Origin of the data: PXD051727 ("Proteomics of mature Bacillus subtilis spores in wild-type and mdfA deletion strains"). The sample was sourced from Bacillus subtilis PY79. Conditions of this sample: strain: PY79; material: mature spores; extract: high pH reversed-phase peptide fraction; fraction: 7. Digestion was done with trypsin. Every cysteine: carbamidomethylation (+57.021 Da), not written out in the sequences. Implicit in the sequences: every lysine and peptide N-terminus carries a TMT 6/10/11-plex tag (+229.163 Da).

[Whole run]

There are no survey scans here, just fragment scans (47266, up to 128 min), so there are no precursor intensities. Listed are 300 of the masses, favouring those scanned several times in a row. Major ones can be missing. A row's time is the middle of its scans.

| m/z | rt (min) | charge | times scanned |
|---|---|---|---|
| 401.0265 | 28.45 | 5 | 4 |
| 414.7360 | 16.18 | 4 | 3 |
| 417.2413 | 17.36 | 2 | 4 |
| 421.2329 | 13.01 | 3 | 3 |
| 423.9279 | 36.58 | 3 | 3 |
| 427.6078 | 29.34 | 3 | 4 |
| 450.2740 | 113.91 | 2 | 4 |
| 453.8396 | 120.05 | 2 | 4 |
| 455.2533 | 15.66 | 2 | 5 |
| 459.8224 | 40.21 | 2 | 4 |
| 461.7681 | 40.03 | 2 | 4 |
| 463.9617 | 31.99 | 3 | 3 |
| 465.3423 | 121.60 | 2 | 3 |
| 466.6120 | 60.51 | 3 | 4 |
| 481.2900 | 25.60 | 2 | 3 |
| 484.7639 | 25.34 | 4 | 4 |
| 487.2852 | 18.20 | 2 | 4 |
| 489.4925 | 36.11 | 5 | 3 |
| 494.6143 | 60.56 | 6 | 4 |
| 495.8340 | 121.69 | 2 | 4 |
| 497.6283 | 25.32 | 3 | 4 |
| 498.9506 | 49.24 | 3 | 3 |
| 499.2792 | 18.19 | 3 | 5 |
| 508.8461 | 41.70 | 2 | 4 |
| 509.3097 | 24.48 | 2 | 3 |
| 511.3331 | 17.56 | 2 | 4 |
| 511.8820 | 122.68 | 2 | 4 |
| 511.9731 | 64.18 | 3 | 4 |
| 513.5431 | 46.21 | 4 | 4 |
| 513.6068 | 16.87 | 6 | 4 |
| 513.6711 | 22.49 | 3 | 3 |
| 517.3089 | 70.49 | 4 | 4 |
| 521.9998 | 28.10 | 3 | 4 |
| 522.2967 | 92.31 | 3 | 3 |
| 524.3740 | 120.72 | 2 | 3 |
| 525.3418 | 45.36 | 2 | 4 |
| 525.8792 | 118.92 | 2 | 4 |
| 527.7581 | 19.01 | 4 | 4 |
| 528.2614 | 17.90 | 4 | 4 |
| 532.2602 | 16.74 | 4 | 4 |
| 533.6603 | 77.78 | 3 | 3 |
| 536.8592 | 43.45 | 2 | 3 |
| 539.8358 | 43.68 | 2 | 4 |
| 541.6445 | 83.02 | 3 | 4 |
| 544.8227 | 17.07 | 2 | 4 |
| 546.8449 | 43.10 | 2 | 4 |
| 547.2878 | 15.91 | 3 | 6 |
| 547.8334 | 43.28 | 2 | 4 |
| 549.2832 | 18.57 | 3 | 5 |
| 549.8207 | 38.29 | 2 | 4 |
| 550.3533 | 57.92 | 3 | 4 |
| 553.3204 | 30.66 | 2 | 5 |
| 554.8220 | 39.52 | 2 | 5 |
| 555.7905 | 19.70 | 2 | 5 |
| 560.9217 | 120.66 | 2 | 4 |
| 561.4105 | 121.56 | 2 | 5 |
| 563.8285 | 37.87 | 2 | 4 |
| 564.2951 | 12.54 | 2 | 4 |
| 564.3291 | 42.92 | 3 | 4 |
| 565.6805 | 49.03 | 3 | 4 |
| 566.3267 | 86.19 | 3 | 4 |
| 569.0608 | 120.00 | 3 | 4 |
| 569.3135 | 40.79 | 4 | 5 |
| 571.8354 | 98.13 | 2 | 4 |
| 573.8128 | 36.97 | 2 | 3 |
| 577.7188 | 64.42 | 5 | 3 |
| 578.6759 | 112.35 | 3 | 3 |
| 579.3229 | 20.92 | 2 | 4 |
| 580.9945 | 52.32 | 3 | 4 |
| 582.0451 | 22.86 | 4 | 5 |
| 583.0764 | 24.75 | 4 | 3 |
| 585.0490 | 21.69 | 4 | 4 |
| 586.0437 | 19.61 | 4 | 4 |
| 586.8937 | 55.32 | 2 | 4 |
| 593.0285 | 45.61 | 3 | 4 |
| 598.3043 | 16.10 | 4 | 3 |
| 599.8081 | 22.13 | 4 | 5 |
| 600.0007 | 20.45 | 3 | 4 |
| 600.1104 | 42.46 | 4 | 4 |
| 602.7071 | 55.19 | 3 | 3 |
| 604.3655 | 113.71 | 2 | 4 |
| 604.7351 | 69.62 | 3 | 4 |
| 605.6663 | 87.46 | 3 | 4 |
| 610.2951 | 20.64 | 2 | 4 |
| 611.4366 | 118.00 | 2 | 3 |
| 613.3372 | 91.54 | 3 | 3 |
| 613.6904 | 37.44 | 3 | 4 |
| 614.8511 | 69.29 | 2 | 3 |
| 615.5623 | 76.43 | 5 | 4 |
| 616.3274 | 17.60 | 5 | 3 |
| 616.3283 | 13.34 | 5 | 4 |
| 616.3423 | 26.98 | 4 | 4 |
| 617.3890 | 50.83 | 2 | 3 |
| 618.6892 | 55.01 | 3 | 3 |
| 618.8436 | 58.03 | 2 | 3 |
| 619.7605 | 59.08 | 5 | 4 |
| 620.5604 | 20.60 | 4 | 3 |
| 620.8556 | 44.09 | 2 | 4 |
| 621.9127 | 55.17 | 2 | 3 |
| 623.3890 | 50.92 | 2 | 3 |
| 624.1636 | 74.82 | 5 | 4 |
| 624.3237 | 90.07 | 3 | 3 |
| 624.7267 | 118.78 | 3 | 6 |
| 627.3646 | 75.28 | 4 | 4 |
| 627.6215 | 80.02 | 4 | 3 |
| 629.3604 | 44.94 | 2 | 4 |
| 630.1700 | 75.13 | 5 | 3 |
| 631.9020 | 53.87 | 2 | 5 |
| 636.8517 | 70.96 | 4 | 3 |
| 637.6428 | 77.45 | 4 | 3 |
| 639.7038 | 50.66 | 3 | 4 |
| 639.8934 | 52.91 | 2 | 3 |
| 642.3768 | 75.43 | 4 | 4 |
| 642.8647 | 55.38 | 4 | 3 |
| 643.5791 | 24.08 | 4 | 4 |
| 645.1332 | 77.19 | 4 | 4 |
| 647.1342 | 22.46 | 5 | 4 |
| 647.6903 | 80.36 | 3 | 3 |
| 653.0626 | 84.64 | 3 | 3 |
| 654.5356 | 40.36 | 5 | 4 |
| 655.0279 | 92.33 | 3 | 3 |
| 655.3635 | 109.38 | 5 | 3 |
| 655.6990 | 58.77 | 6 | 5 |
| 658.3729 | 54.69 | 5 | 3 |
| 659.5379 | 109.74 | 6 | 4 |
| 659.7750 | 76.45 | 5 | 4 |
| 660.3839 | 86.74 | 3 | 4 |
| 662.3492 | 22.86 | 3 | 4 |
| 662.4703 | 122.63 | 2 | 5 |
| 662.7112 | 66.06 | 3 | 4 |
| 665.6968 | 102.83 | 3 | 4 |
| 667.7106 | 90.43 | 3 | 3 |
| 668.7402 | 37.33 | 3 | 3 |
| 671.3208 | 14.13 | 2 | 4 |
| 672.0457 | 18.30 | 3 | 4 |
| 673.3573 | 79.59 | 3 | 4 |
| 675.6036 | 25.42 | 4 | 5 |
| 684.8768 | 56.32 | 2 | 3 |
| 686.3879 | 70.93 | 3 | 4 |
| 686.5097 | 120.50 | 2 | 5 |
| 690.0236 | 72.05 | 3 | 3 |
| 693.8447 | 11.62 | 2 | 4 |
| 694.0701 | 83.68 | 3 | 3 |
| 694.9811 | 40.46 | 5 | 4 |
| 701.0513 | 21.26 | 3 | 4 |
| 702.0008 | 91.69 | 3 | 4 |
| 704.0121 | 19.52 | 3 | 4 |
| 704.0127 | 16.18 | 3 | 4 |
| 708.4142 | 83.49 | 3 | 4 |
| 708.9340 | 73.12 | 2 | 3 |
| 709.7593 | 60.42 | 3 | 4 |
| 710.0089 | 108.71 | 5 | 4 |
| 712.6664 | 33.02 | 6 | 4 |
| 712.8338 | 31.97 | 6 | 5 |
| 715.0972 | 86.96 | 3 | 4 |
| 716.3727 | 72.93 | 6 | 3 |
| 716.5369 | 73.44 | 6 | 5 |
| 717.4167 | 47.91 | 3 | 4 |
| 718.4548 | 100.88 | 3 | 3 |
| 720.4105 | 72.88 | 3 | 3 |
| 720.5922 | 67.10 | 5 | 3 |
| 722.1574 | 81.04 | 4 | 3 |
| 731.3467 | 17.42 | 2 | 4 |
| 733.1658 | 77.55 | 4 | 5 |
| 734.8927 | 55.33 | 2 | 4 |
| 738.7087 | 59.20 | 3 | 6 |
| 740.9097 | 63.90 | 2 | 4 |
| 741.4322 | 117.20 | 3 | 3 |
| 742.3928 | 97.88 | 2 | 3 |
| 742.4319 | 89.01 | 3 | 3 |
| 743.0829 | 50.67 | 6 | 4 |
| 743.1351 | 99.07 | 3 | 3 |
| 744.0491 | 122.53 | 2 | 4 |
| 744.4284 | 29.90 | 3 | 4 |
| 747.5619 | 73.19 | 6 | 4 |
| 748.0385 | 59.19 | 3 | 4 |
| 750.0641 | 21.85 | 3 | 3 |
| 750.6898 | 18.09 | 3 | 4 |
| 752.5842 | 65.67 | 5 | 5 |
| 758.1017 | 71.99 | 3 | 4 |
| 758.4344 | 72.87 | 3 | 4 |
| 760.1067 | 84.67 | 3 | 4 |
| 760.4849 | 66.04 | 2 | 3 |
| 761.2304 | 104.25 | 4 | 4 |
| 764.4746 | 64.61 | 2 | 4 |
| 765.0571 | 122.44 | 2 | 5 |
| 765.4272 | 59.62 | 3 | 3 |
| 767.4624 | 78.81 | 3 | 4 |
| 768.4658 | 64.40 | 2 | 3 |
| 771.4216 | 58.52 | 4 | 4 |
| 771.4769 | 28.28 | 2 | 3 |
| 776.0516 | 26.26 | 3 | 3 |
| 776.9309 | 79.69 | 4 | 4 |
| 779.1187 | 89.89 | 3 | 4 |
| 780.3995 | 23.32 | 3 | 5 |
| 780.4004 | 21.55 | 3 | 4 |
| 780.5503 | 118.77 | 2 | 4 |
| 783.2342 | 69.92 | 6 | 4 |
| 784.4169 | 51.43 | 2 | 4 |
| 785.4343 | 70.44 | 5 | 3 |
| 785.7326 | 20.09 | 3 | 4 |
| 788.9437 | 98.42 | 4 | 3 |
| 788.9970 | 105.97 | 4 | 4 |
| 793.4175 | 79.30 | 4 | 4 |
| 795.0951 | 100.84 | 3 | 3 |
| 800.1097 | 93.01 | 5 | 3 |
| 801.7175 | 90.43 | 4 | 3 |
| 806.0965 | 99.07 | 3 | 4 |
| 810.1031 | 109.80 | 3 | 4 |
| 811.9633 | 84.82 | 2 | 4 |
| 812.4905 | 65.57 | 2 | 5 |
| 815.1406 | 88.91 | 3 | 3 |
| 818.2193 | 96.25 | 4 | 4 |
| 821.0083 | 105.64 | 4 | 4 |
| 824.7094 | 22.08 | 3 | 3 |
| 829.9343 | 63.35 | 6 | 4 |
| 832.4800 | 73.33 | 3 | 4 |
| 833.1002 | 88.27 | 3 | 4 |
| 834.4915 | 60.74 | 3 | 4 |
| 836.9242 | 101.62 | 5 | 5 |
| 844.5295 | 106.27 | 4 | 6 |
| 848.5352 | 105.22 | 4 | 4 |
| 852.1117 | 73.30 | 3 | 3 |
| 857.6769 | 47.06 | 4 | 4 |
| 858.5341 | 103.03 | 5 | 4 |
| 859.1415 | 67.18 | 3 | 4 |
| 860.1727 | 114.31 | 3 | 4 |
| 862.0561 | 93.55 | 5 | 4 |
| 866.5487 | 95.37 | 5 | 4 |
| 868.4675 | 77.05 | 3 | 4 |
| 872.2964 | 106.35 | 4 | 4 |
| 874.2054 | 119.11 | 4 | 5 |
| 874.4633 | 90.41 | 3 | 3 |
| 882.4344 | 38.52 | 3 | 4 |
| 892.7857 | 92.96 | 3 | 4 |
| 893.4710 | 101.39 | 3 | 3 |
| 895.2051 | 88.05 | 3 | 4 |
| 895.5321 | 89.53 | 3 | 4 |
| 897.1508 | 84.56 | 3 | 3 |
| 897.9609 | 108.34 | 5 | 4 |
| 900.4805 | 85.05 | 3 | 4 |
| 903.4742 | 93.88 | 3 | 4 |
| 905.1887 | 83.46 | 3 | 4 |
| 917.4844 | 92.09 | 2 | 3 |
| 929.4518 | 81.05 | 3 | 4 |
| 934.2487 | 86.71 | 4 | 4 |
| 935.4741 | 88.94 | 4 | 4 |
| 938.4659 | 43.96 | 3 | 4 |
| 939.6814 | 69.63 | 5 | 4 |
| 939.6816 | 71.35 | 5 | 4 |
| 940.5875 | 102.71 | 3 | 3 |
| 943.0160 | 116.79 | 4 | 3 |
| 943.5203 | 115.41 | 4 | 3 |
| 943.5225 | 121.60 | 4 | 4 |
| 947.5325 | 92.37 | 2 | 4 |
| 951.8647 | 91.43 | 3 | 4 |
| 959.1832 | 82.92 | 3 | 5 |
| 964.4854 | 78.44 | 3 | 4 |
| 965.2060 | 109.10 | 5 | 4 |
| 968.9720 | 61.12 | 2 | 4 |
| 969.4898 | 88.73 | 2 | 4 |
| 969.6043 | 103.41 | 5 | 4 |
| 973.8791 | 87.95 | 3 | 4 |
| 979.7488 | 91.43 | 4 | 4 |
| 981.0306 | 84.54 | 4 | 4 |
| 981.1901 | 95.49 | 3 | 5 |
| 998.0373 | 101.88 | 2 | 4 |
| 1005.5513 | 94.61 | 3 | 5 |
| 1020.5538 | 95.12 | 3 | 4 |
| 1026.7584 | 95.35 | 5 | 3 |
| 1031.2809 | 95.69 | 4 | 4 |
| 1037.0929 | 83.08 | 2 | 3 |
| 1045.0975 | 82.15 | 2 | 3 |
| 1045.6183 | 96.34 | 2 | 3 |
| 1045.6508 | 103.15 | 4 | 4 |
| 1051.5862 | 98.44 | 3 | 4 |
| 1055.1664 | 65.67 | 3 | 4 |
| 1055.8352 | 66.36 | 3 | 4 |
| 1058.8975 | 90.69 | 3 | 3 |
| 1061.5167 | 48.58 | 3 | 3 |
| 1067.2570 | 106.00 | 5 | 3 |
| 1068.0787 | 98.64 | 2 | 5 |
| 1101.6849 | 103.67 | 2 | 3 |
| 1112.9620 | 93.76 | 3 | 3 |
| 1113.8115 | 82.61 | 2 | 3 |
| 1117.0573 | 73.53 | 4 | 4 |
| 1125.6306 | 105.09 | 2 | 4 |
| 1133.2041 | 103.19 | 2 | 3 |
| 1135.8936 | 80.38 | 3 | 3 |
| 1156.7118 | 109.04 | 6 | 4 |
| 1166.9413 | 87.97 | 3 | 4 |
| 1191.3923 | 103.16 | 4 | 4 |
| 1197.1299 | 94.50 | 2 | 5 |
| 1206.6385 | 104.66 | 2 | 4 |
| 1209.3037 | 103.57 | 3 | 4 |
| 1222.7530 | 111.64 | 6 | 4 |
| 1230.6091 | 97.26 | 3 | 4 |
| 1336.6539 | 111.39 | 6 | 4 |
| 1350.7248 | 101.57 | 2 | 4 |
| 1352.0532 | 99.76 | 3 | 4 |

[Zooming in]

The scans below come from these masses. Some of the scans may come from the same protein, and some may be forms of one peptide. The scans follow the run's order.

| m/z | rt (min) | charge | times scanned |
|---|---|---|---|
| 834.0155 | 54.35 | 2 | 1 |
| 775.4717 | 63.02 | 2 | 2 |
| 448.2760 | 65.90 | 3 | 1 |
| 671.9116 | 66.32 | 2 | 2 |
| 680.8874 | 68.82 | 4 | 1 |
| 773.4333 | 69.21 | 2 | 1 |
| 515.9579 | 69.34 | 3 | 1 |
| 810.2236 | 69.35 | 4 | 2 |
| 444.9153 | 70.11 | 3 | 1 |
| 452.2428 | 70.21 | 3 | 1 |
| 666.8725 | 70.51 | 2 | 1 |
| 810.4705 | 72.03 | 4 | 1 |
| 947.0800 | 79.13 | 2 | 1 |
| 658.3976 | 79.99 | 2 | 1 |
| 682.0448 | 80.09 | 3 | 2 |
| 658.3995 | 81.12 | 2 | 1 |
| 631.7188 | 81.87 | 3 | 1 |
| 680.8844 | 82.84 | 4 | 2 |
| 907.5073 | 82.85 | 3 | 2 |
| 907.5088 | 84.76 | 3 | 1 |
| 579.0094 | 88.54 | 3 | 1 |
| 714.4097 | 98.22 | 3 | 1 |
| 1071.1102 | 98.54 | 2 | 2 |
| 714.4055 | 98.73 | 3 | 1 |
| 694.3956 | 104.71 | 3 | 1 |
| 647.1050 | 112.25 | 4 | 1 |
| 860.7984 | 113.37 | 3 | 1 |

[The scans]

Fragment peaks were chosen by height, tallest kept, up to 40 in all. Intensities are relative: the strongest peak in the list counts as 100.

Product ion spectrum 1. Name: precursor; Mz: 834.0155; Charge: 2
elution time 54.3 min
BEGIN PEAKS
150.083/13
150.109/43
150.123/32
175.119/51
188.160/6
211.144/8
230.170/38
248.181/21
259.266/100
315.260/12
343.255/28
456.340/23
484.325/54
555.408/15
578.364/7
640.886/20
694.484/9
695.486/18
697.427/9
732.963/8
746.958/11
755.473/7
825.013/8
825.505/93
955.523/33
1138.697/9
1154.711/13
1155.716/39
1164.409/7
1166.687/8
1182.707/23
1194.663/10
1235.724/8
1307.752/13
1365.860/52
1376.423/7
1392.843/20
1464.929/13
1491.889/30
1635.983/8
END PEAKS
Shortlist:
#1 ILVRPSGTEPLVR with an M+1 precursor | almost certain
Explained peaks:
y1: 175.119
cleaved tag: 230.170
a1: 315.260
b1: 343.255
b2: 456.340
y4: 484.325
b3: 555.408
b4-NH3: 694.484
b4-NH3 isotope: 695.486
y9: 955.523
a9: 1154.711
a9 isotope: 1155.716
b9: 1182.707
b11: 1392.843

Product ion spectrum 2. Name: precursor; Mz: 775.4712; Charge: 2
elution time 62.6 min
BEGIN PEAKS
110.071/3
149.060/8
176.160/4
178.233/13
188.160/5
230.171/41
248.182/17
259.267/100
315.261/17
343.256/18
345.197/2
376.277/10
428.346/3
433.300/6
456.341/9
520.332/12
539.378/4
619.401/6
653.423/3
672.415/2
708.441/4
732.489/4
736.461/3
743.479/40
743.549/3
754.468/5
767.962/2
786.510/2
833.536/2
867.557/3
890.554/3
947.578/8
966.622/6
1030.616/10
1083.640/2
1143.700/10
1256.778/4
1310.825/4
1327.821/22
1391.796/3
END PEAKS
Shortlist:
#1 ILM(+15.99)GGTLVSGK | almost certain
Explained peaks:
cleaved tag: 230.171
a1: 315.261
b1: 343.256
y1: 376.277
a2: 428.346
y2: 433.300
b2: 456.341
y3: 520.332
b3-CH4SO: 539.378
y4: 619.401
b5-CH4SO: 653.423
y5: 732.489
prec-CH4SO 2+: 743.479
b6-CH4SO: 754.468
y6: 833.536
b7-CH4SO: 867.557
y7: 890.554
y8: 947.578
b8-CH4SO: 966.622
b8: 1030.616
y10-CH4SO: 1143.700

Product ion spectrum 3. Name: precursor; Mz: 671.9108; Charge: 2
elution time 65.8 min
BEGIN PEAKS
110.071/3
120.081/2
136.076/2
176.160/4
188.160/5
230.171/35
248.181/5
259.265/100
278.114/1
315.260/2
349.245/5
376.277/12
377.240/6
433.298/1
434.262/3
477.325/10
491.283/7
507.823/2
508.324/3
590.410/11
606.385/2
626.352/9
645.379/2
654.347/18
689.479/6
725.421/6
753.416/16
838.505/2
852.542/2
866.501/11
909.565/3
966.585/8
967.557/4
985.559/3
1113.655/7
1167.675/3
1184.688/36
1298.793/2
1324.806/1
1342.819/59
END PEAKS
Shortlist:
#1 FGGYVLTK | almost certain
Explained peaks:
Imm-F: 120.081
Imm-Y: 136.076
cleaved tag: 230.171
GGY internal: 278.114
a1: 349.245
y1: 376.277
b1: 377.240
b2: 434.262
y2: 477.325
b3: 491.283
y3: 590.410
a4: 626.352
b4: 654.347
y4: 689.479
a5: 725.421
b5: 753.416
a6: 838.505
y5: 852.542
b6: 866.501
y6: 909.565
y7: 966.585
b7: 967.557
prec: 1342.819

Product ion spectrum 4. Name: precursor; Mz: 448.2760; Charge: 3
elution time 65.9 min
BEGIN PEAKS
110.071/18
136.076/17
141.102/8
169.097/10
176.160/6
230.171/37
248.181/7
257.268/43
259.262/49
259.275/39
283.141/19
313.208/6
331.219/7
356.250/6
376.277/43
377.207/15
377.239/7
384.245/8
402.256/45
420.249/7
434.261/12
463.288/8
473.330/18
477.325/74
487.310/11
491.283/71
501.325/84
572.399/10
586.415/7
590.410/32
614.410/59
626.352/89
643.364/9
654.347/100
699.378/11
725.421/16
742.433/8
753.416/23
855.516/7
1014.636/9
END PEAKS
The same neutral mass as scan 3, in a different charge state and at about the same time. Shared peaks include scan 3's b1, b2, b3, b4, b5, y1, y2 and y3.
Shortlist:
#1 FGGYVLTK | almost certain
Explained peaks:
Imm-Y: 136.076
cleaved tag: 230.171
y1: 376.277
b1: 377.239
b2: 434.261
a3: 463.288
y2: 477.325
b3: 491.283
y3-H2O: 572.399
y3: 590.410
a4: 626.352
b4: 654.347
a5: 725.421
b5: 753.416

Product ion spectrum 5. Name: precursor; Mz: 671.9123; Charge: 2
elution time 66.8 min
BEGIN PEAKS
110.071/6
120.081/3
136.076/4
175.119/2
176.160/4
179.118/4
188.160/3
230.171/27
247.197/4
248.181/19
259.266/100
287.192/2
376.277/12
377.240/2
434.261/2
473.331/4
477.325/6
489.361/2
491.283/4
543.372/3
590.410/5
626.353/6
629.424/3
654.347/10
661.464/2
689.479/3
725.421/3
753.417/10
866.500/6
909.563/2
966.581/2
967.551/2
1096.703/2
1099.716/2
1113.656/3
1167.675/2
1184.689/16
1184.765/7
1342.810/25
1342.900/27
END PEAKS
Same precursor as scan 3. Shared peaks include scan 3's b6, b7, y1, y2, y3, y4, y6 and y7.
Shortlist:
#1 FGGYVLTK | almost certain
Explained peaks:
Imm-F: 120.081
Imm-Y: 136.076
cleaved tag: 230.171
y1: 376.277
b1: 377.240
b2: 434.261
y2: 477.325
b3: 491.283
y3: 590.410
a4: 626.353
b4: 654.347
y4: 689.479
a5: 725.421
b5: 753.417
b6: 866.500
y6: 909.563
y7: 966.581
b7: 967.551
prec: 1342.810

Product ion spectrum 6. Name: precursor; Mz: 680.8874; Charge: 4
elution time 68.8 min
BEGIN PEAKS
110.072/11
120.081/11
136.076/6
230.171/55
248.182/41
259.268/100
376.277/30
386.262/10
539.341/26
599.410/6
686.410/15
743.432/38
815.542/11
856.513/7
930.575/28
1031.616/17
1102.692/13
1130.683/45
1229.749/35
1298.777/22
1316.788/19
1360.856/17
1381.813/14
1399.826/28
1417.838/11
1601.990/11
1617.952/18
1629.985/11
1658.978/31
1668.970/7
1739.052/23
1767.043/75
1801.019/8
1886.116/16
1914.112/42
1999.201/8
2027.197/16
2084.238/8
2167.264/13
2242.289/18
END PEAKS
Shortlist:
#1 LKDDTVVSTVM(+15.99)SNLGFYK | highly likely
Explained peaks:
Imm-F: 120.081
Imm-Y: 136.076
cleaved tag: 230.171
y1: 376.277
y2: 539.341
y3: 686.410
y4: 743.432
b3: 815.542
y5: 856.513
b4: 930.575
b5: 1031.616
a6: 1102.692
b6: 1130.683
b7: 1229.749
b8-H2O: 1298.777
b8: 1316.788
b9-H2O: 1399.826
b9: 1417.838
b13-CH4SO: 1801.019
b14-CH4SO: 1914.112

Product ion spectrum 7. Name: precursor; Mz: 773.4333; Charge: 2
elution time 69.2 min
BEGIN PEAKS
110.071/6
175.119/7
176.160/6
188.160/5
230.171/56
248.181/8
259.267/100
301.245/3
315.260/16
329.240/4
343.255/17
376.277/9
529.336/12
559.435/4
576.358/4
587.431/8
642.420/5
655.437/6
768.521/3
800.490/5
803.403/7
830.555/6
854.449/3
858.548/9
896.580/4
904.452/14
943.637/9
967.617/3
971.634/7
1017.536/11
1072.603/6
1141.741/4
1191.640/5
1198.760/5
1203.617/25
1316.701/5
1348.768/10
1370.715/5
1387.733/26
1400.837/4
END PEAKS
Shortlist:
#1 IWITGASGGLGER | almost certain
Explained peaks:
y1: 175.119
cleaved tag: 230.171
a1: 315.260
b1: 343.255
b2: 529.336
b3: 642.420
b5: 800.490
y9: 803.403
y10: 904.452
y11: 1017.536
b9: 1072.603
y12: 1203.617

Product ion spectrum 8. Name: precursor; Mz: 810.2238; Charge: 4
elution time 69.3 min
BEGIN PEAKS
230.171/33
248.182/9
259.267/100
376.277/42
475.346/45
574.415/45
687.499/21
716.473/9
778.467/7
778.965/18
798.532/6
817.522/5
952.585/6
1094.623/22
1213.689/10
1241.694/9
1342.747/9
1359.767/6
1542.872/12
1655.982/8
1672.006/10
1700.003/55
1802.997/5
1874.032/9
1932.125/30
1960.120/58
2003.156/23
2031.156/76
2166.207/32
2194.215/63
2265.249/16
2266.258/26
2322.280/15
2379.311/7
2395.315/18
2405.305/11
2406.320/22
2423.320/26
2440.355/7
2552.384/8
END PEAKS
Shortlist:
#1 KETYNFTKPYAYAGTQIVVK | almost certain
Explained peaks:
cleaved tag: 230.171
y1: 376.277
y2: 475.346
y3: 574.415
y4: 687.499
b2: 716.473
y5-NH3: 798.532
b3: 817.522
b5: 1094.623
b6: 1241.694
b7: 1342.747
a8: 1672.006
b8: 1700.003
a10: 1932.125
b10: 1960.120
a11: 2003.156
b11: 2031.156
b12: 2194.215
b13: 2265.249
b13 isotope: 2266.258
b14: 2322.280
b15-H2O: 2405.305
b15-NH3: 2406.320
b15: 2423.320

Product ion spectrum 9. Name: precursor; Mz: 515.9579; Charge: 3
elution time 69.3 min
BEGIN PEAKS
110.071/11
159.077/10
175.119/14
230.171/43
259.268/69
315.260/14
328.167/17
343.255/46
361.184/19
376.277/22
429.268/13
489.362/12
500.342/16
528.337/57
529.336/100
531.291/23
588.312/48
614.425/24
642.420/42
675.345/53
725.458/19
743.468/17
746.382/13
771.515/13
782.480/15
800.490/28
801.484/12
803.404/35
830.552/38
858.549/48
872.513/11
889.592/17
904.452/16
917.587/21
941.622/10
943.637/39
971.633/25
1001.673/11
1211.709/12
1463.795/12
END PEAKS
The same neutral mass as scan 7, at another charge and at about the same time. The peaks in common include that scan's b1, b2, b3, b5, y1, y9 and y10.
Shortlist:
#1 IWITGASGGLGER | almost certain
Explained peaks:
TG internal: 159.077
y1: 175.119
cleaved tag: 230.171
a1: 315.260
b1: 343.255
y3: 361.184
b2: 529.336
y5: 531.291
y6: 588.312
a3: 614.425
b3: 642.420
y7: 675.345
b4-H2O: 725.458
b4: 743.468
y8: 746.382
b5-H2O: 782.480
b5: 800.490
y9: 803.404
y10: 904.452

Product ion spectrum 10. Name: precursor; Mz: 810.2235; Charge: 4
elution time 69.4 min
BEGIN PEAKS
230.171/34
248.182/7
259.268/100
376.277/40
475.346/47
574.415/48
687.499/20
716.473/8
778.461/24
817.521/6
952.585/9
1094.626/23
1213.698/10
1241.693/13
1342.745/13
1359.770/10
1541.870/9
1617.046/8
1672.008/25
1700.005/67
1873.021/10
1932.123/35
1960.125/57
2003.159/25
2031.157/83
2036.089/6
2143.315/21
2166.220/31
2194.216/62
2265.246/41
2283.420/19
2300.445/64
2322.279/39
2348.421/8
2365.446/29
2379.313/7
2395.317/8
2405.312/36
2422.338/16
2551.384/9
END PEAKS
Same precursor as scan 8 and at about the same time. Recurring here: that scan's b11, b12, b13, b14, y1, y2, y3 and y4.
Shortlist:
#1 KETYNFTKPYAYAGTQIVVK | almost certain
Explained peaks:
cleaved tag: 230.171
y1: 376.277
y2: 475.346
y3: 574.415
y4: 687.499
b2: 716.473
b3: 817.521
b5: 1094.626
a6: 1213.698
b6: 1241.693
b7: 1342.745
a8: 1672.008
b8: 1700.005
a10: 1932.123
b10: 1960.125
a11: 2003.159
b11: 2031.157
a12: 2166.220
b12: 2194.216
b13: 2265.246
b14: 2322.279
b15-H2O: 2405.312
b16: 2551.384

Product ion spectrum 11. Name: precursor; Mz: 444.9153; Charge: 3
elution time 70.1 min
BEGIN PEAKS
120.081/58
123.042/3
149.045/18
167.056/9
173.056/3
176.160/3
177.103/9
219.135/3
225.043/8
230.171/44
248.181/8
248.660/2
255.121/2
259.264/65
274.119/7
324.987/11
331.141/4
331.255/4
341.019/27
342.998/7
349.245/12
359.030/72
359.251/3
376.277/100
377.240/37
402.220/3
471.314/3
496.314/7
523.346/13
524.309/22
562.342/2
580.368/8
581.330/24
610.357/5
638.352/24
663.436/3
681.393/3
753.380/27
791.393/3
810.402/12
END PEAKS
Shortlist:
#1 FFGGDGFK | almost certain
Explained peaks:
Imm-F: 120.081
GD internal: 173.056
cleaved tag: 230.171
a1: 349.245
y1-NH3: 359.251
y1: 376.277
b1: 377.240
a2: 496.314
y2: 523.346
b2: 524.309
y3: 580.368
b3: 581.330
a4: 610.357
b4: 638.352
b5: 753.380
b6: 810.402

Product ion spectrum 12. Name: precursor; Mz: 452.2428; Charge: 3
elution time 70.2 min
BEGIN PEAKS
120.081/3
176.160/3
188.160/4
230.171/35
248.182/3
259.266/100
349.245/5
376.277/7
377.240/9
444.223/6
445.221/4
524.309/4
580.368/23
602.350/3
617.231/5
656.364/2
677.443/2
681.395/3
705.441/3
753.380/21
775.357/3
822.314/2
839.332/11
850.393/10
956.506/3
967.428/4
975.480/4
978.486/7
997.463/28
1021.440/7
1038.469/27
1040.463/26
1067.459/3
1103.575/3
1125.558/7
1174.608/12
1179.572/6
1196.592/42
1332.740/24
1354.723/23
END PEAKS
Shortlist:
#1 FFGGDGFK plus a sodium ion in place of a proton (+21.982 Da), site not determined | about even
Explained peaks:
Imm-F: 120.081
cleaved tag: 230.171
a1: 349.245
y1: 376.277
b1: 377.240
b2: 524.309
y3: 580.368
b5: 775.357
y7: 978.486
prec: 1354.723

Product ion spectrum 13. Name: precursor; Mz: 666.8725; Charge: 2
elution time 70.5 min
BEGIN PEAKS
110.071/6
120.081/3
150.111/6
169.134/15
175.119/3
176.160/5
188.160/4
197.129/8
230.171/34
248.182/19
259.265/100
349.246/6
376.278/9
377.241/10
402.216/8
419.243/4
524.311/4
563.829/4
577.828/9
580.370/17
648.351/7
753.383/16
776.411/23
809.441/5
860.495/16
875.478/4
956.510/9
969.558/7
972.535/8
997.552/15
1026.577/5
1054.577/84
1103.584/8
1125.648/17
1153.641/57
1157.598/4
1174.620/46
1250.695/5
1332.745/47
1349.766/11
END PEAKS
Same neutral mass as scan 11, in a different charge state and at about the same time. Shared peaks include scan 11's b1, b2, b5, y1 and y3.
Shortlist:
#1 FFGGDGFK | highly likely
Explained peaks:
Imm-F: 120.081
cleaved tag: 230.171
a1: 349.246
y1: 376.278
b1: 377.241
b2: 524.311
y3: 580.370
b5: 753.383
y6: 809.441
y7: 956.510
prec: 1332.745

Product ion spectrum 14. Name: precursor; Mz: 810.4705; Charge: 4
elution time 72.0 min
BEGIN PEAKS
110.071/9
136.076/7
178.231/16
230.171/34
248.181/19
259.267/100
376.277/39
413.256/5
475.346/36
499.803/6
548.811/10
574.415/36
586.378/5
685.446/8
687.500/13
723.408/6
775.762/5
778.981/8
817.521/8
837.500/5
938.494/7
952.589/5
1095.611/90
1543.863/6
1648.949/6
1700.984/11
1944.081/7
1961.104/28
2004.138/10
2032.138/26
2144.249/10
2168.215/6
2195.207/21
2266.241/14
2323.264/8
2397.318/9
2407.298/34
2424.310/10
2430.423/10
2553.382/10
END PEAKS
Compared with scan 8, this peptide measures about 0.99 Da heavier. Recurring here: scan 8's b3, y1, y2, y3 and y4. Shifted by that mass: scan 8's b5 to 1095.611, b8 to 1700.984, b10 to 1961.104, b11 to 2032.138, b12 to 2195.207.
Shortlist:
#1 KETYN(+0.98)FTKPYAYAGTQIVVK | almost certain
Explained peaks:
Imm-Y: 136.076
cleaved tag: 230.171
y1: 376.277
y2: 475.346
y3: 574.415
y4: 687.500
b3: 817.521
b5: 1095.611
b8: 1700.984
b10-NH3: 1944.081
b10: 1961.104
a11: 2004.138
b11: 2032.138
y15: 2144.249
b12: 2195.207
b13: 2266.241
b14: 2323.264
b15-NH3: 2407.298
b15: 2424.310

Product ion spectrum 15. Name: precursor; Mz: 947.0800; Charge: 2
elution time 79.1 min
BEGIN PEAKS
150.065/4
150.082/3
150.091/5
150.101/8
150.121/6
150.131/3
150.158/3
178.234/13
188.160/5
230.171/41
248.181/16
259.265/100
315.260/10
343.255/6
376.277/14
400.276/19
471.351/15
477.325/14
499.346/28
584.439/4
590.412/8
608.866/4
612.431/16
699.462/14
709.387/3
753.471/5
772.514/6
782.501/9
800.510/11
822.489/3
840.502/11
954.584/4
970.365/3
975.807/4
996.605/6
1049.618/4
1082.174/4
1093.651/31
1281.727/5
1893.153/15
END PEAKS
Shortlist:
#1 LGVISTPGVSYLTK | almost certain
Explained peaks:
cleaved tag: 230.171
a1: 315.260
b1: 343.255
y1: 376.277
b2: 400.276
a3: 471.351
y2: 477.325
b3: 499.346
a4: 584.439
y3: 590.412
b4: 612.431
b5: 699.462
y4: 753.471
a6: 772.514
b6-H2O: 782.501
b6: 800.510
y5-H2O: 822.489
y5: 840.502
b8: 954.584
y8: 1093.651
y10: 1281.727
prec: 1893.153

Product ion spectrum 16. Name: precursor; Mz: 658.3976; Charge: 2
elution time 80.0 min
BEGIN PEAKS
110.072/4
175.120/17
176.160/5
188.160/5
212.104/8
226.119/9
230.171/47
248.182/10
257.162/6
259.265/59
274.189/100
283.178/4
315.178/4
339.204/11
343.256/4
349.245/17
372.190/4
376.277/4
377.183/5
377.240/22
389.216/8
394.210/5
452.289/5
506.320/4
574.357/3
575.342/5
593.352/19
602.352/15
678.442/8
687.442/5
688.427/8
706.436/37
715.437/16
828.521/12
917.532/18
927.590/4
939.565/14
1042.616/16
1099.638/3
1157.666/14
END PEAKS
Shortlist:
#1 FPQLLVN(+0.98)VR | almost certain
Explained peaks:
y1: 175.120
PQ internal: 226.119
cleaved tag: 230.171
y2-NH3: 257.162
y2: 274.189
PQL internal: 339.204
a1: 349.245
y3-NH3: 372.190
b1: 377.240
y3: 389.216
PQLL internal: 452.289
a3: 574.357
b3: 602.352
a4: 687.442
b4: 715.437
b5: 828.521
b6: 927.590
y8: 939.565
b7: 1042.616

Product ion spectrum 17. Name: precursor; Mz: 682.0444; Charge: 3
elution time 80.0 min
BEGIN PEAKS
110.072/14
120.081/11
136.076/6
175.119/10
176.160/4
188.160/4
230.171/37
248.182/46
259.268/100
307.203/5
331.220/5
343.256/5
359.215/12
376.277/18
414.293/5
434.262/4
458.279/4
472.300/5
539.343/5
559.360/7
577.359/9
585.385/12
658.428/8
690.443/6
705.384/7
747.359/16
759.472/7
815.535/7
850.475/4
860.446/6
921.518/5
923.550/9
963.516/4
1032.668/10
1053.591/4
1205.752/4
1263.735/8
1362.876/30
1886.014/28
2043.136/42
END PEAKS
Shortlist:
#1 IAYLCAAEGAHVLLSAR | almost certain
Explained peaks:
Imm-H: 110.072
Imm-Y: 136.076
y1: 175.119
cleaved tag: 230.171
b1: 343.256
b2: 414.293
y5: 559.360
b3: 577.359
y6: 658.428
b4: 690.443
b5: 850.475
b6: 921.518
y9: 923.550

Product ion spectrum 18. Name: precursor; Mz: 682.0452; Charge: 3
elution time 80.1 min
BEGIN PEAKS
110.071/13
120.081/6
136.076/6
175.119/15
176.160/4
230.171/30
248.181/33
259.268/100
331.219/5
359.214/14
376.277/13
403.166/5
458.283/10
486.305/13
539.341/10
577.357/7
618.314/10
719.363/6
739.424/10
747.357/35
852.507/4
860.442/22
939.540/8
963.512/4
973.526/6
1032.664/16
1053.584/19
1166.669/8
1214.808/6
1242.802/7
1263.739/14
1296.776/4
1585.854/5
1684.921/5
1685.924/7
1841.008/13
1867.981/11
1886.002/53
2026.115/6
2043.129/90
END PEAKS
Shortlist:
#1 EVCELLNSLNRPLTR with an M+1 precursor | highly likely
Explained peaks:
y1: 175.119
cleaved tag: 230.171
a1: 331.219
b1: 359.214
CEL internal: 403.166
b2: 458.283
y4: 486.305
b3: 618.314
a4: 719.363
y6-NH3: 739.424
b4: 747.357
y7-NH3: 852.507
b5: 860.442
y8-NH3: 939.540
b6: 973.526
y9-NH3: 1053.584
y10-NH3: 1166.669
y11: 1296.776
y13: 1585.854
y14: 1684.921
y14 isotope: 1685.924
prec: 2043.129

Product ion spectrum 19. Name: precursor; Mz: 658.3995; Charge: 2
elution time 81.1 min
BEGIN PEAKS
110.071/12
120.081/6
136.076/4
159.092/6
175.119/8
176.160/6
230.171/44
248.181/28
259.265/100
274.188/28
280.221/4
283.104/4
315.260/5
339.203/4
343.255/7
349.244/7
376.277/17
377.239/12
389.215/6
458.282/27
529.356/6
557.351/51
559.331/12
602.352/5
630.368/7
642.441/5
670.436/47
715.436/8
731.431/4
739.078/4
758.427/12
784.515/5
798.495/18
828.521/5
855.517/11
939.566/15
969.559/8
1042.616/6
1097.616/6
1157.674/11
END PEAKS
Same precursor as scan 16. Shared peaks include scan 16's b3, b4, b5, b7, y1, y2, y3 and y8.
Shortlist:
#1 FPQLLVN(+0.98)VR | almost certain
Explained peaks:
Imm-F: 120.081
y1: 175.119
cleaved tag: 230.171
y2: 274.188
a1: 349.244
b1: 377.239
y3: 389.215
b3: 602.352
b4: 715.436
b5: 828.521
y8: 939.566
b7: 1042.616

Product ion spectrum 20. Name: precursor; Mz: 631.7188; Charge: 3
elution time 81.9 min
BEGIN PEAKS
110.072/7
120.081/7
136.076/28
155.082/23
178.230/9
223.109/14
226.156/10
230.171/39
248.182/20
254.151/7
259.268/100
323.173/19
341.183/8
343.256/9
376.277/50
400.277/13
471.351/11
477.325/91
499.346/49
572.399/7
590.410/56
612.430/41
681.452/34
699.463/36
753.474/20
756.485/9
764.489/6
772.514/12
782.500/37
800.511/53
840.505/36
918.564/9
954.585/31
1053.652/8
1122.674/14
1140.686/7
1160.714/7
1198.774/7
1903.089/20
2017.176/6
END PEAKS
Same neutral mass as scan 15, at another charge, but 3 min later. The peaks in common include scan 15's b5, b6, b8, y1, y2, y3, y4 and y5.
Shortlist:
#1 LGVISTPGVSYLTK | almost certain
Explained peaks:
Imm-Y: 136.076
PG internal: 155.082
cleaved tag: 230.171
PGV internal: 254.151
PGVS internal: 341.183
b1: 343.256
y1: 376.277
b2: 400.277
a3: 471.351
y2: 477.325
b3: 499.346
y3-H2O: 572.399
y3: 590.410
b4: 612.430
b5-H2O: 681.452
b5: 699.463
y4: 753.474
a6: 772.514
b6-H2O: 782.500
b6: 800.511
y5: 840.505
b8: 954.585
b9: 1053.652
b10-H2O: 1122.674
b10: 1140.686

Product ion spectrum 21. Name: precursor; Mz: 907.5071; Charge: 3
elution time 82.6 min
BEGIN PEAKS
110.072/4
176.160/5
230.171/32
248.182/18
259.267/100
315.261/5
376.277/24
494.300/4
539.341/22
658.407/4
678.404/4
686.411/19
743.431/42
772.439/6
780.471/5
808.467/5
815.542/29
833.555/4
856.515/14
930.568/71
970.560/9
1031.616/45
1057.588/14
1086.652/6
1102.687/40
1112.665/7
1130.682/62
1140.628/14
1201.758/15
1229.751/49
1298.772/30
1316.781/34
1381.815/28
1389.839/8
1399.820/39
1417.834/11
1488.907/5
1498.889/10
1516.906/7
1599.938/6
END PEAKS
The same neutral mass as scan 6, in a different charge state, but 14 min later. Shared peaks include that scan's b7, b8, b9, y1, y2, y3, y4 and y5.
Shortlist:
#1 LKDDTVVSTVM(+15.99)SNLGFYK | almost certain
Explained peaks:
cleaved tag: 230.171
a1: 315.261
y1: 376.277
y2: 539.341
y3: 686.411
y4: 743.431
b3: 815.542
y5: 856.515
b4: 930.568
y6: 970.560
b5: 1031.616
y7: 1057.588
a6: 1102.687
b6-H2O: 1112.665
b6: 1130.682
y8-CH4SO: 1140.628
a7: 1201.758
b7: 1229.751
b8-H2O: 1298.772
b8: 1316.781
a9: 1389.839
b9-H2O: 1399.820
b9: 1417.834
a10: 1488.907
b10-H2O: 1498.889
b10: 1516.906
b11-CH4SO: 1599.938

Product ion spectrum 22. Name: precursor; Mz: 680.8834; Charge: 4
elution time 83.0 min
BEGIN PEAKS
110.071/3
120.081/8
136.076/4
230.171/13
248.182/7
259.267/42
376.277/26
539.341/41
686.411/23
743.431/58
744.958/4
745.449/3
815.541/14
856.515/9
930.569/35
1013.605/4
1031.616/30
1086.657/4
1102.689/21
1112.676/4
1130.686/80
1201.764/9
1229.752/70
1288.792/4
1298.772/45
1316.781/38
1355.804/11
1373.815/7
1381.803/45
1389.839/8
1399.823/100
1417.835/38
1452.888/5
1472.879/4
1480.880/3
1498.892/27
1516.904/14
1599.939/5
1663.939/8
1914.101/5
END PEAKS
The same neutral mass as scan 21, at another charge and at about the same time. Recurring here: scan 21's b8, b9, b10, y1, y2, y3, y4 and y5.
Shortlist:
#1 LKDDTVVSTVM(+15.99)SNLGFYK | almost certain
Explained peaks:
Imm-F: 120.081
Imm-Y: 136.076
cleaved tag: 230.171
y1: 376.277
y2: 539.341
y3: 686.411
y4: 743.431
b3: 815.541
y5: 856.515
b4: 930.569
b5-H2O: 1013.605
b5: 1031.616
a6: 1102.689
b6-H2O: 1112.676
b6: 1130.686
a7: 1201.764
b7: 1229.752
a8: 1288.792
b8-H2O: 1298.772
b8: 1316.781
a9: 1389.839
b9-H2O: 1399.823
b9: 1417.835
b10-H2O: 1498.892
b10: 1516.904
b11-CH4SO: 1599.939
b11: 1663.939
b14-CH4SO: 1914.101

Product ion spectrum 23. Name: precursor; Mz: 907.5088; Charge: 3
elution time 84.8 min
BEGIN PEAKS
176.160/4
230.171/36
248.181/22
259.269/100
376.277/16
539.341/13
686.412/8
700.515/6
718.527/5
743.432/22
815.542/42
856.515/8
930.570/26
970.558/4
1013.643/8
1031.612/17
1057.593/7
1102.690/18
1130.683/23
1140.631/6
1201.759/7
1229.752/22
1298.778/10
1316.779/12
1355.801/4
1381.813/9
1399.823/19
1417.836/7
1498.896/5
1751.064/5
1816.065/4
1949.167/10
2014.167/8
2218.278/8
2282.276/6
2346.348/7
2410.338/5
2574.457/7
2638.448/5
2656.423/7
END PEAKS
The same neutral mass as scan 22, in a different charge state, but 2 min later. Shared peaks include scan 22's b7, b8, b9, y1, y2, y3, y4 and y5.
Shortlist:
#1 LKDDTVVSTVM(+15.99)SNLGFYK | almost certain
Explained peaks:
cleaved tag: 230.171
y1: 376.277
y2: 539.341
y3: 686.412
b2: 700.515
y4: 743.432
b3: 815.542
y5: 856.515
b4: 930.570
y6: 970.558
b5: 1031.612
y7: 1057.593
a6: 1102.690
b6: 1130.683
y8-CH4SO: 1140.631
a7: 1201.759
b7: 1229.752
b8-H2O: 1298.778
b8: 1316.779
b9-H2O: 1399.823
b9: 1417.836
b10-H2O: 1498.896

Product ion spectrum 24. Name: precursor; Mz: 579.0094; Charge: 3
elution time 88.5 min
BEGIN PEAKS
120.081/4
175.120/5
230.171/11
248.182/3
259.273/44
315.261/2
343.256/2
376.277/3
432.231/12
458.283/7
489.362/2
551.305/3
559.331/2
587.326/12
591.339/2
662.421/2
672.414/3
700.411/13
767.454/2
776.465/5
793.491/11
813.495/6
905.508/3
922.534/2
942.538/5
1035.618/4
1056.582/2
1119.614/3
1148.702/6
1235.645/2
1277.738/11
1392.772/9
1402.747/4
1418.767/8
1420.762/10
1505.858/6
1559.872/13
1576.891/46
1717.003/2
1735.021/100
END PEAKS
Shortlist:
#1 LDELLENFKR | almost certain
Explained peaks:
Imm-F: 120.081
y1: 175.120
cleaved tag: 230.171
a1: 315.261
b1: 343.256
b2: 458.283
a3: 559.331
b3: 587.326
y3-NH3: 662.421
a4: 672.414
b4: 700.411
y4-NH3: 776.465
y4: 793.491
b5: 813.495
y5-NH3: 905.508
y5: 922.534
b6: 942.538
y6: 1035.618
b7: 1056.582
y7: 1148.702
y8: 1277.738
y9: 1392.772
prec: 1735.021

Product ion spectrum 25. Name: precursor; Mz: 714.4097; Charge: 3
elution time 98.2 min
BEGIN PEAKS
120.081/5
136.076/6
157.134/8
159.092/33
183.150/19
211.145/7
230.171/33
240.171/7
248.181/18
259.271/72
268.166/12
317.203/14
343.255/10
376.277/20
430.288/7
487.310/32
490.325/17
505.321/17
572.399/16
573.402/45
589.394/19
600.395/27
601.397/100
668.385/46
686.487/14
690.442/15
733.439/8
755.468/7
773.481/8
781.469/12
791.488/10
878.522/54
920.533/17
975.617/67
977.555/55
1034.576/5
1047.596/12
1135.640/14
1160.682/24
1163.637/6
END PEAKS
Shortlist:
#1 IFVTTEGWVPIYEK with an M+1 precursor | almost certain
Explained peaks:
Imm-F: 120.081
Imm-Y: 136.076
Imm-W: 159.092
PI-CO internal: 183.150
PI internal: 211.145
cleaved tag: 230.171
b1: 343.255
y1: 376.277
y2-H2O: 487.310
b2: 490.325
y2: 505.321
b3: 589.394
y3: 668.385
b4: 690.442
b5-H2O: 773.481
y4: 781.469
b5: 791.488
y5: 878.522
b6: 920.533
b7: 977.555
a8: 1135.640
b8: 1163.637

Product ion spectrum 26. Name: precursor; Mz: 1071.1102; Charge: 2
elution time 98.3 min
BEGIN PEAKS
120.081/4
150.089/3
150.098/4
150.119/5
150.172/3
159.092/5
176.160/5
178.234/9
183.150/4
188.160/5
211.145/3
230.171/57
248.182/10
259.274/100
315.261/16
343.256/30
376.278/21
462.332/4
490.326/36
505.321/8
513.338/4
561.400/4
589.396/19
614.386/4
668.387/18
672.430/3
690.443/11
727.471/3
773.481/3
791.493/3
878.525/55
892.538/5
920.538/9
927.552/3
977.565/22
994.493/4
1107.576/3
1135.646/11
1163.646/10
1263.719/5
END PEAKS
Shortlist:
#1 IFVTTEGWVPIYEK with an M+1 precursor | almost certain
Explained peaks:
Imm-F: 120.081
Imm-W: 159.092
PI-CO internal: 183.150
PI internal: 211.145
cleaved tag: 230.171
a1: 315.261
b1: 343.256
y1: 376.278
a2: 462.332
b2: 490.326
y2: 505.321
a3: 561.400
b3: 589.396
y3: 668.387
b4-H2O: 672.430
b4: 690.443
b5-H2O: 773.481
b5: 791.493
y5: 878.525
a6: 892.538
b6: 920.538
b7: 977.565
a8: 1135.646
b8: 1163.646

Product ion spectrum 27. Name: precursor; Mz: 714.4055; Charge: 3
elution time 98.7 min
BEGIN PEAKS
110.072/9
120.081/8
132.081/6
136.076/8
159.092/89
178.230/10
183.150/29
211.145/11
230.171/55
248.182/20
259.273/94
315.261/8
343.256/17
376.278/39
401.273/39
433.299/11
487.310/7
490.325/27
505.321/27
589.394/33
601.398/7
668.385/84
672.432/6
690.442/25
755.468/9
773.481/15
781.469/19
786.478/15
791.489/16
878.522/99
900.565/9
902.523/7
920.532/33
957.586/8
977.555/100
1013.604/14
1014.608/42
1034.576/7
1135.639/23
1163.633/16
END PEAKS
Shortlist:
#1 IFVTTEGWVPIYEK with an M+1 precursor | almost certain
Explained peaks:
Imm-F: 120.081
Imm-Y: 136.076
Imm-W: 159.092
PI-CO internal: 183.150
PI internal: 211.145
cleaved tag: 230.171
a1: 315.261
b1: 343.256
y1: 376.278
y2-H2O: 487.310
b2: 490.325
y2: 505.321
b3: 589.394
y3: 668.385
b4-H2O: 672.432
b4: 690.442
b5-H2O: 773.481
y4: 781.469
b5: 791.489
y5: 878.522
b6-H2O: 902.523
b6: 920.532
b7: 977.555
a8: 1135.639
b8: 1163.633

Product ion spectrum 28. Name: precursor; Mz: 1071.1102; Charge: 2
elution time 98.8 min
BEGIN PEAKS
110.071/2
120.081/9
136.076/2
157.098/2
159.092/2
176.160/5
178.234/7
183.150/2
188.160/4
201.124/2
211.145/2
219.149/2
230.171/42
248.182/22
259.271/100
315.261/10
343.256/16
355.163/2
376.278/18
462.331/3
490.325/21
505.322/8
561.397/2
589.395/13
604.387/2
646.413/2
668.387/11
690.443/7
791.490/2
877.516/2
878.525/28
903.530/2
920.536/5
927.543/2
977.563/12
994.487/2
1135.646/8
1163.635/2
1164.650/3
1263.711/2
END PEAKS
Shortlist:
#1 IFVTTEGWVPIYEK with an M+1 precursor | almost certain
Explained peaks:
Imm-F: 120.081
Imm-Y: 136.076
Imm-W: 159.092
PI-CO internal: 183.150
VT internal: 201.124
PI internal: 211.145
cleaved tag: 230.171
a1: 315.261
b1: 343.256
y1: 376.278
a2: 462.331
b2: 490.325
y2: 505.322
a3: 561.397
b3: 589.395
y3: 668.387
b4: 690.443
b5: 791.490
y5: 878.525
b6: 920.536
b7: 977.563
a8: 1135.646
b8: 1163.635

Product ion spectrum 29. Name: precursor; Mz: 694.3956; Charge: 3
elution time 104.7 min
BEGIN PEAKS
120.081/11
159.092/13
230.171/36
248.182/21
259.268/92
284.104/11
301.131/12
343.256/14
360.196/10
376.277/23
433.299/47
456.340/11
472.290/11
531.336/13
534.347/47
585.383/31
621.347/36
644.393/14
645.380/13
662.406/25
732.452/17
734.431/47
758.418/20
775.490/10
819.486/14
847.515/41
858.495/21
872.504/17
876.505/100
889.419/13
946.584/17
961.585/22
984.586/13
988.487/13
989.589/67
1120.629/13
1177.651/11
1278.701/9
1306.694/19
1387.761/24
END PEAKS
Shortlist:
#1 LLEFSGLMGELQTGK | almost certain
Explained peaks:
Imm-F: 120.081
cleaved tag: 230.171
b1: 343.256
y1: 376.277
y2: 433.299
b2: 456.340
y3: 534.347
b3: 585.383
y4-H2O: 644.393
y4-NH3: 645.380
y4: 662.406
b4: 732.452
y5: 775.490
b5: 819.486
b6-H2O: 858.495
b6: 876.505
b7: 989.589
b8: 1120.629
b9: 1177.651
a10: 1278.701
b10: 1306.694

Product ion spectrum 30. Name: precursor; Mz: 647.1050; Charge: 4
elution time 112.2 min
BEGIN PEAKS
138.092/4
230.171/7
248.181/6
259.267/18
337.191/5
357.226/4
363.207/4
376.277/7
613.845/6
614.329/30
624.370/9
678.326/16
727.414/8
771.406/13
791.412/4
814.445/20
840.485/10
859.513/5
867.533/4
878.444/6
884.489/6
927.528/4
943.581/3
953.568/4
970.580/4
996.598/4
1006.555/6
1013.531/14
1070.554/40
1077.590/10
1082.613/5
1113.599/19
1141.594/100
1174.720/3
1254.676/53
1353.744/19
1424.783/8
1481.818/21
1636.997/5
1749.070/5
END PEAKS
Shortlist:
#1 ISGHM(+15.99)LEGALVAGLLSIGAEVM(+15.99)R | almost certain
Explained peaks:
cleaved tag: 230.171
y3-CH4SO: 357.226
y6-CH4SO: 614.329
b4: 624.370
y6: 678.326
y7-CH4SO: 727.414
b5: 771.406
y7: 791.412
y8-CH4SO: 814.445
y8: 878.444
b6: 884.489
y9-CH4SO: 927.528
b8-CH4SO: 1006.555
b7: 1013.531
b8: 1070.554
b9-CH4SO: 1077.590
a9: 1113.599
b9: 1141.594
b10: 1254.676
b11: 1353.744
b12: 1424.783
b13: 1481.818

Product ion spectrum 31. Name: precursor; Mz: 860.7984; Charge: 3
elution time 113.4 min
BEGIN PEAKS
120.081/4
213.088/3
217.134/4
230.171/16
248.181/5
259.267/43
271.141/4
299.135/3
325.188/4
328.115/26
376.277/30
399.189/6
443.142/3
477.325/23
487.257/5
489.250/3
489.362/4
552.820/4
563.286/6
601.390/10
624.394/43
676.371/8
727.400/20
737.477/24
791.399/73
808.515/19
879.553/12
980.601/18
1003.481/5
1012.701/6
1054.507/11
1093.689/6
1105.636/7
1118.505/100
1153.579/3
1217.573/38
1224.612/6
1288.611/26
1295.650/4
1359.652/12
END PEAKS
Shortlist:
#1 WM(+15.99)LDPDDVAAQITAAIFTK | almost certain
Explained peaks:
Imm-F: 120.081
DP internal: 213.088
cleaved tag: 230.171
AAQ internal: 271.141
DPD internal: 328.115
y1: 376.277
DPDD internal: 443.142
y2: 477.325
b2: 563.286
y3: 624.394
b3: 676.371
b4-CH4SO: 727.400
y4: 737.477
b4: 791.399
y5: 808.515
y6: 879.553
y7: 980.601
b6: 1003.481
b7-CH4SO: 1054.507
y8: 1093.689
b7: 1118.505
b8-CH4SO: 1153.579
b8: 1217.573
b9-CH4SO: 1224.612
b9: 1288.611
b10-CH4SO: 1295.650
b10: 1359.652

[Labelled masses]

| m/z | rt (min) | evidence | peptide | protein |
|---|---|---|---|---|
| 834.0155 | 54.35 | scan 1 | ILVRPSGTEPLVR with an M+1 precursor | glmM |
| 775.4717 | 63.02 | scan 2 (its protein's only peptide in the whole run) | ILM(+15.99)GGTLVSGK | yjhA (rests on one peptide) |
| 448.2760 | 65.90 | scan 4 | FGGYVLTK | glmM |
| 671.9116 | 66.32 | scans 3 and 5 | FGGYVLTK | glmM |
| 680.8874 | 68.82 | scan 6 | LKDDTVVSTVM(+15.99)SNLGFYK | glmM |
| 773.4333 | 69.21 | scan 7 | IWITGASGGLGER | yqjQ |
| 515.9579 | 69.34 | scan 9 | IWITGASGGLGER | yqjQ |
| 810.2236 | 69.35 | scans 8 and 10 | KETYNFTKPYAYAGTQIVVK | yxeM |
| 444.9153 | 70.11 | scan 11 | FFGGDGFK | glmM |
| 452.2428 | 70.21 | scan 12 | FFGGDGFK plus a sodium ion in place of a proton (+21.982 Da), site not determined (only a guess) | glmM, if the peptide is right |
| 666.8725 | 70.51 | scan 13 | FFGGDGFK | glmM |
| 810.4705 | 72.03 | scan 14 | KETYN(+0.98)FTKPYAYAGTQIVVK | yxeM |
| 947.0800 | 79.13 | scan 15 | LGVISTPGVSYLTK | glmM |
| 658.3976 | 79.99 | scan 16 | FPQLLVN(+0.98)VR | glmM |
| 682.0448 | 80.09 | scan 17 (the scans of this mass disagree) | IAYLCAAEGAHVLLSAR | yqjQ |
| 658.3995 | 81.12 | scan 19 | FPQLLVN(+0.98)VR | glmM |
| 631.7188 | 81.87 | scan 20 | LGVISTPGVSYLTK | glmM |
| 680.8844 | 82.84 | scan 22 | LKDDTVVSTVM(+15.99)SNLGFYK | glmM |
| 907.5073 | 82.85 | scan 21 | LKDDTVVSTVM(+15.99)SNLGFYK | glmM |
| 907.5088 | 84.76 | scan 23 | LKDDTVVSTVM(+15.99)SNLGFYK | glmM |
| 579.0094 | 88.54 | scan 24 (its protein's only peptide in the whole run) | LDELLENFKR | mtnD (rests on one peptide) |
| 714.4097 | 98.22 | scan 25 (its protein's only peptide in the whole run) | IFVTTEGWVPIYEK with an M+1 precursor | mtnD (rests on one peptide) |
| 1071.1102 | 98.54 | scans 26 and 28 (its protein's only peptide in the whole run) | IFVTTEGWVPIYEK with an M+1 precursor | mtnD (rests on one peptide) |
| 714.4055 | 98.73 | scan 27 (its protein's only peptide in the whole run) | IFVTTEGWVPIYEK with an M+1 precursor | mtnD (rests on one peptide) |
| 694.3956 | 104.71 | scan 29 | LLEFSGLMGELQTGK | yxeM |
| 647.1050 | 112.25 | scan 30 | ISGHM(+15.99)LEGALVAGLLSIGAEVM(+15.99)R | glmM |
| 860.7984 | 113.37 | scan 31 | WM(+15.99)LDPDDVAAQITAAIFTK | yqjQ |

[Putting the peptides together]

- Scans 1, 3, 4, 5, 6, 11, 13, 15, 16, 19, 20, 21, 22, 23 and 30: 7 peptides of Phosphoglucosamine mutase (glmM, O34824). These scans cover residues 29-36, 51-87, 111-118, 275-292, 369-377 and 407-419 of its 448 residues. Scan 12 may belong here too.
- Scans 7, 9, 17 and 31: 3 peptides of Uncharacterized oxidoreductase YqjQ (yqjQ, P54554). These scans cover residues 9-38 and 206-224 of its 259 residues.
- Scans 8, 10, 14 and 29: 2 peptides of Probable amino-acid-binding protein YxeM (yxeM, P54952). These scans cover residues 77-91 and 106-125 of its 264 residues.
- Scans 24, 25, 26, 27 and 28: 2 peptides of Acireductone dioxygenase (mtnD, O31669). These scans cover residues 89-98 and 160-173 of its 178 residues.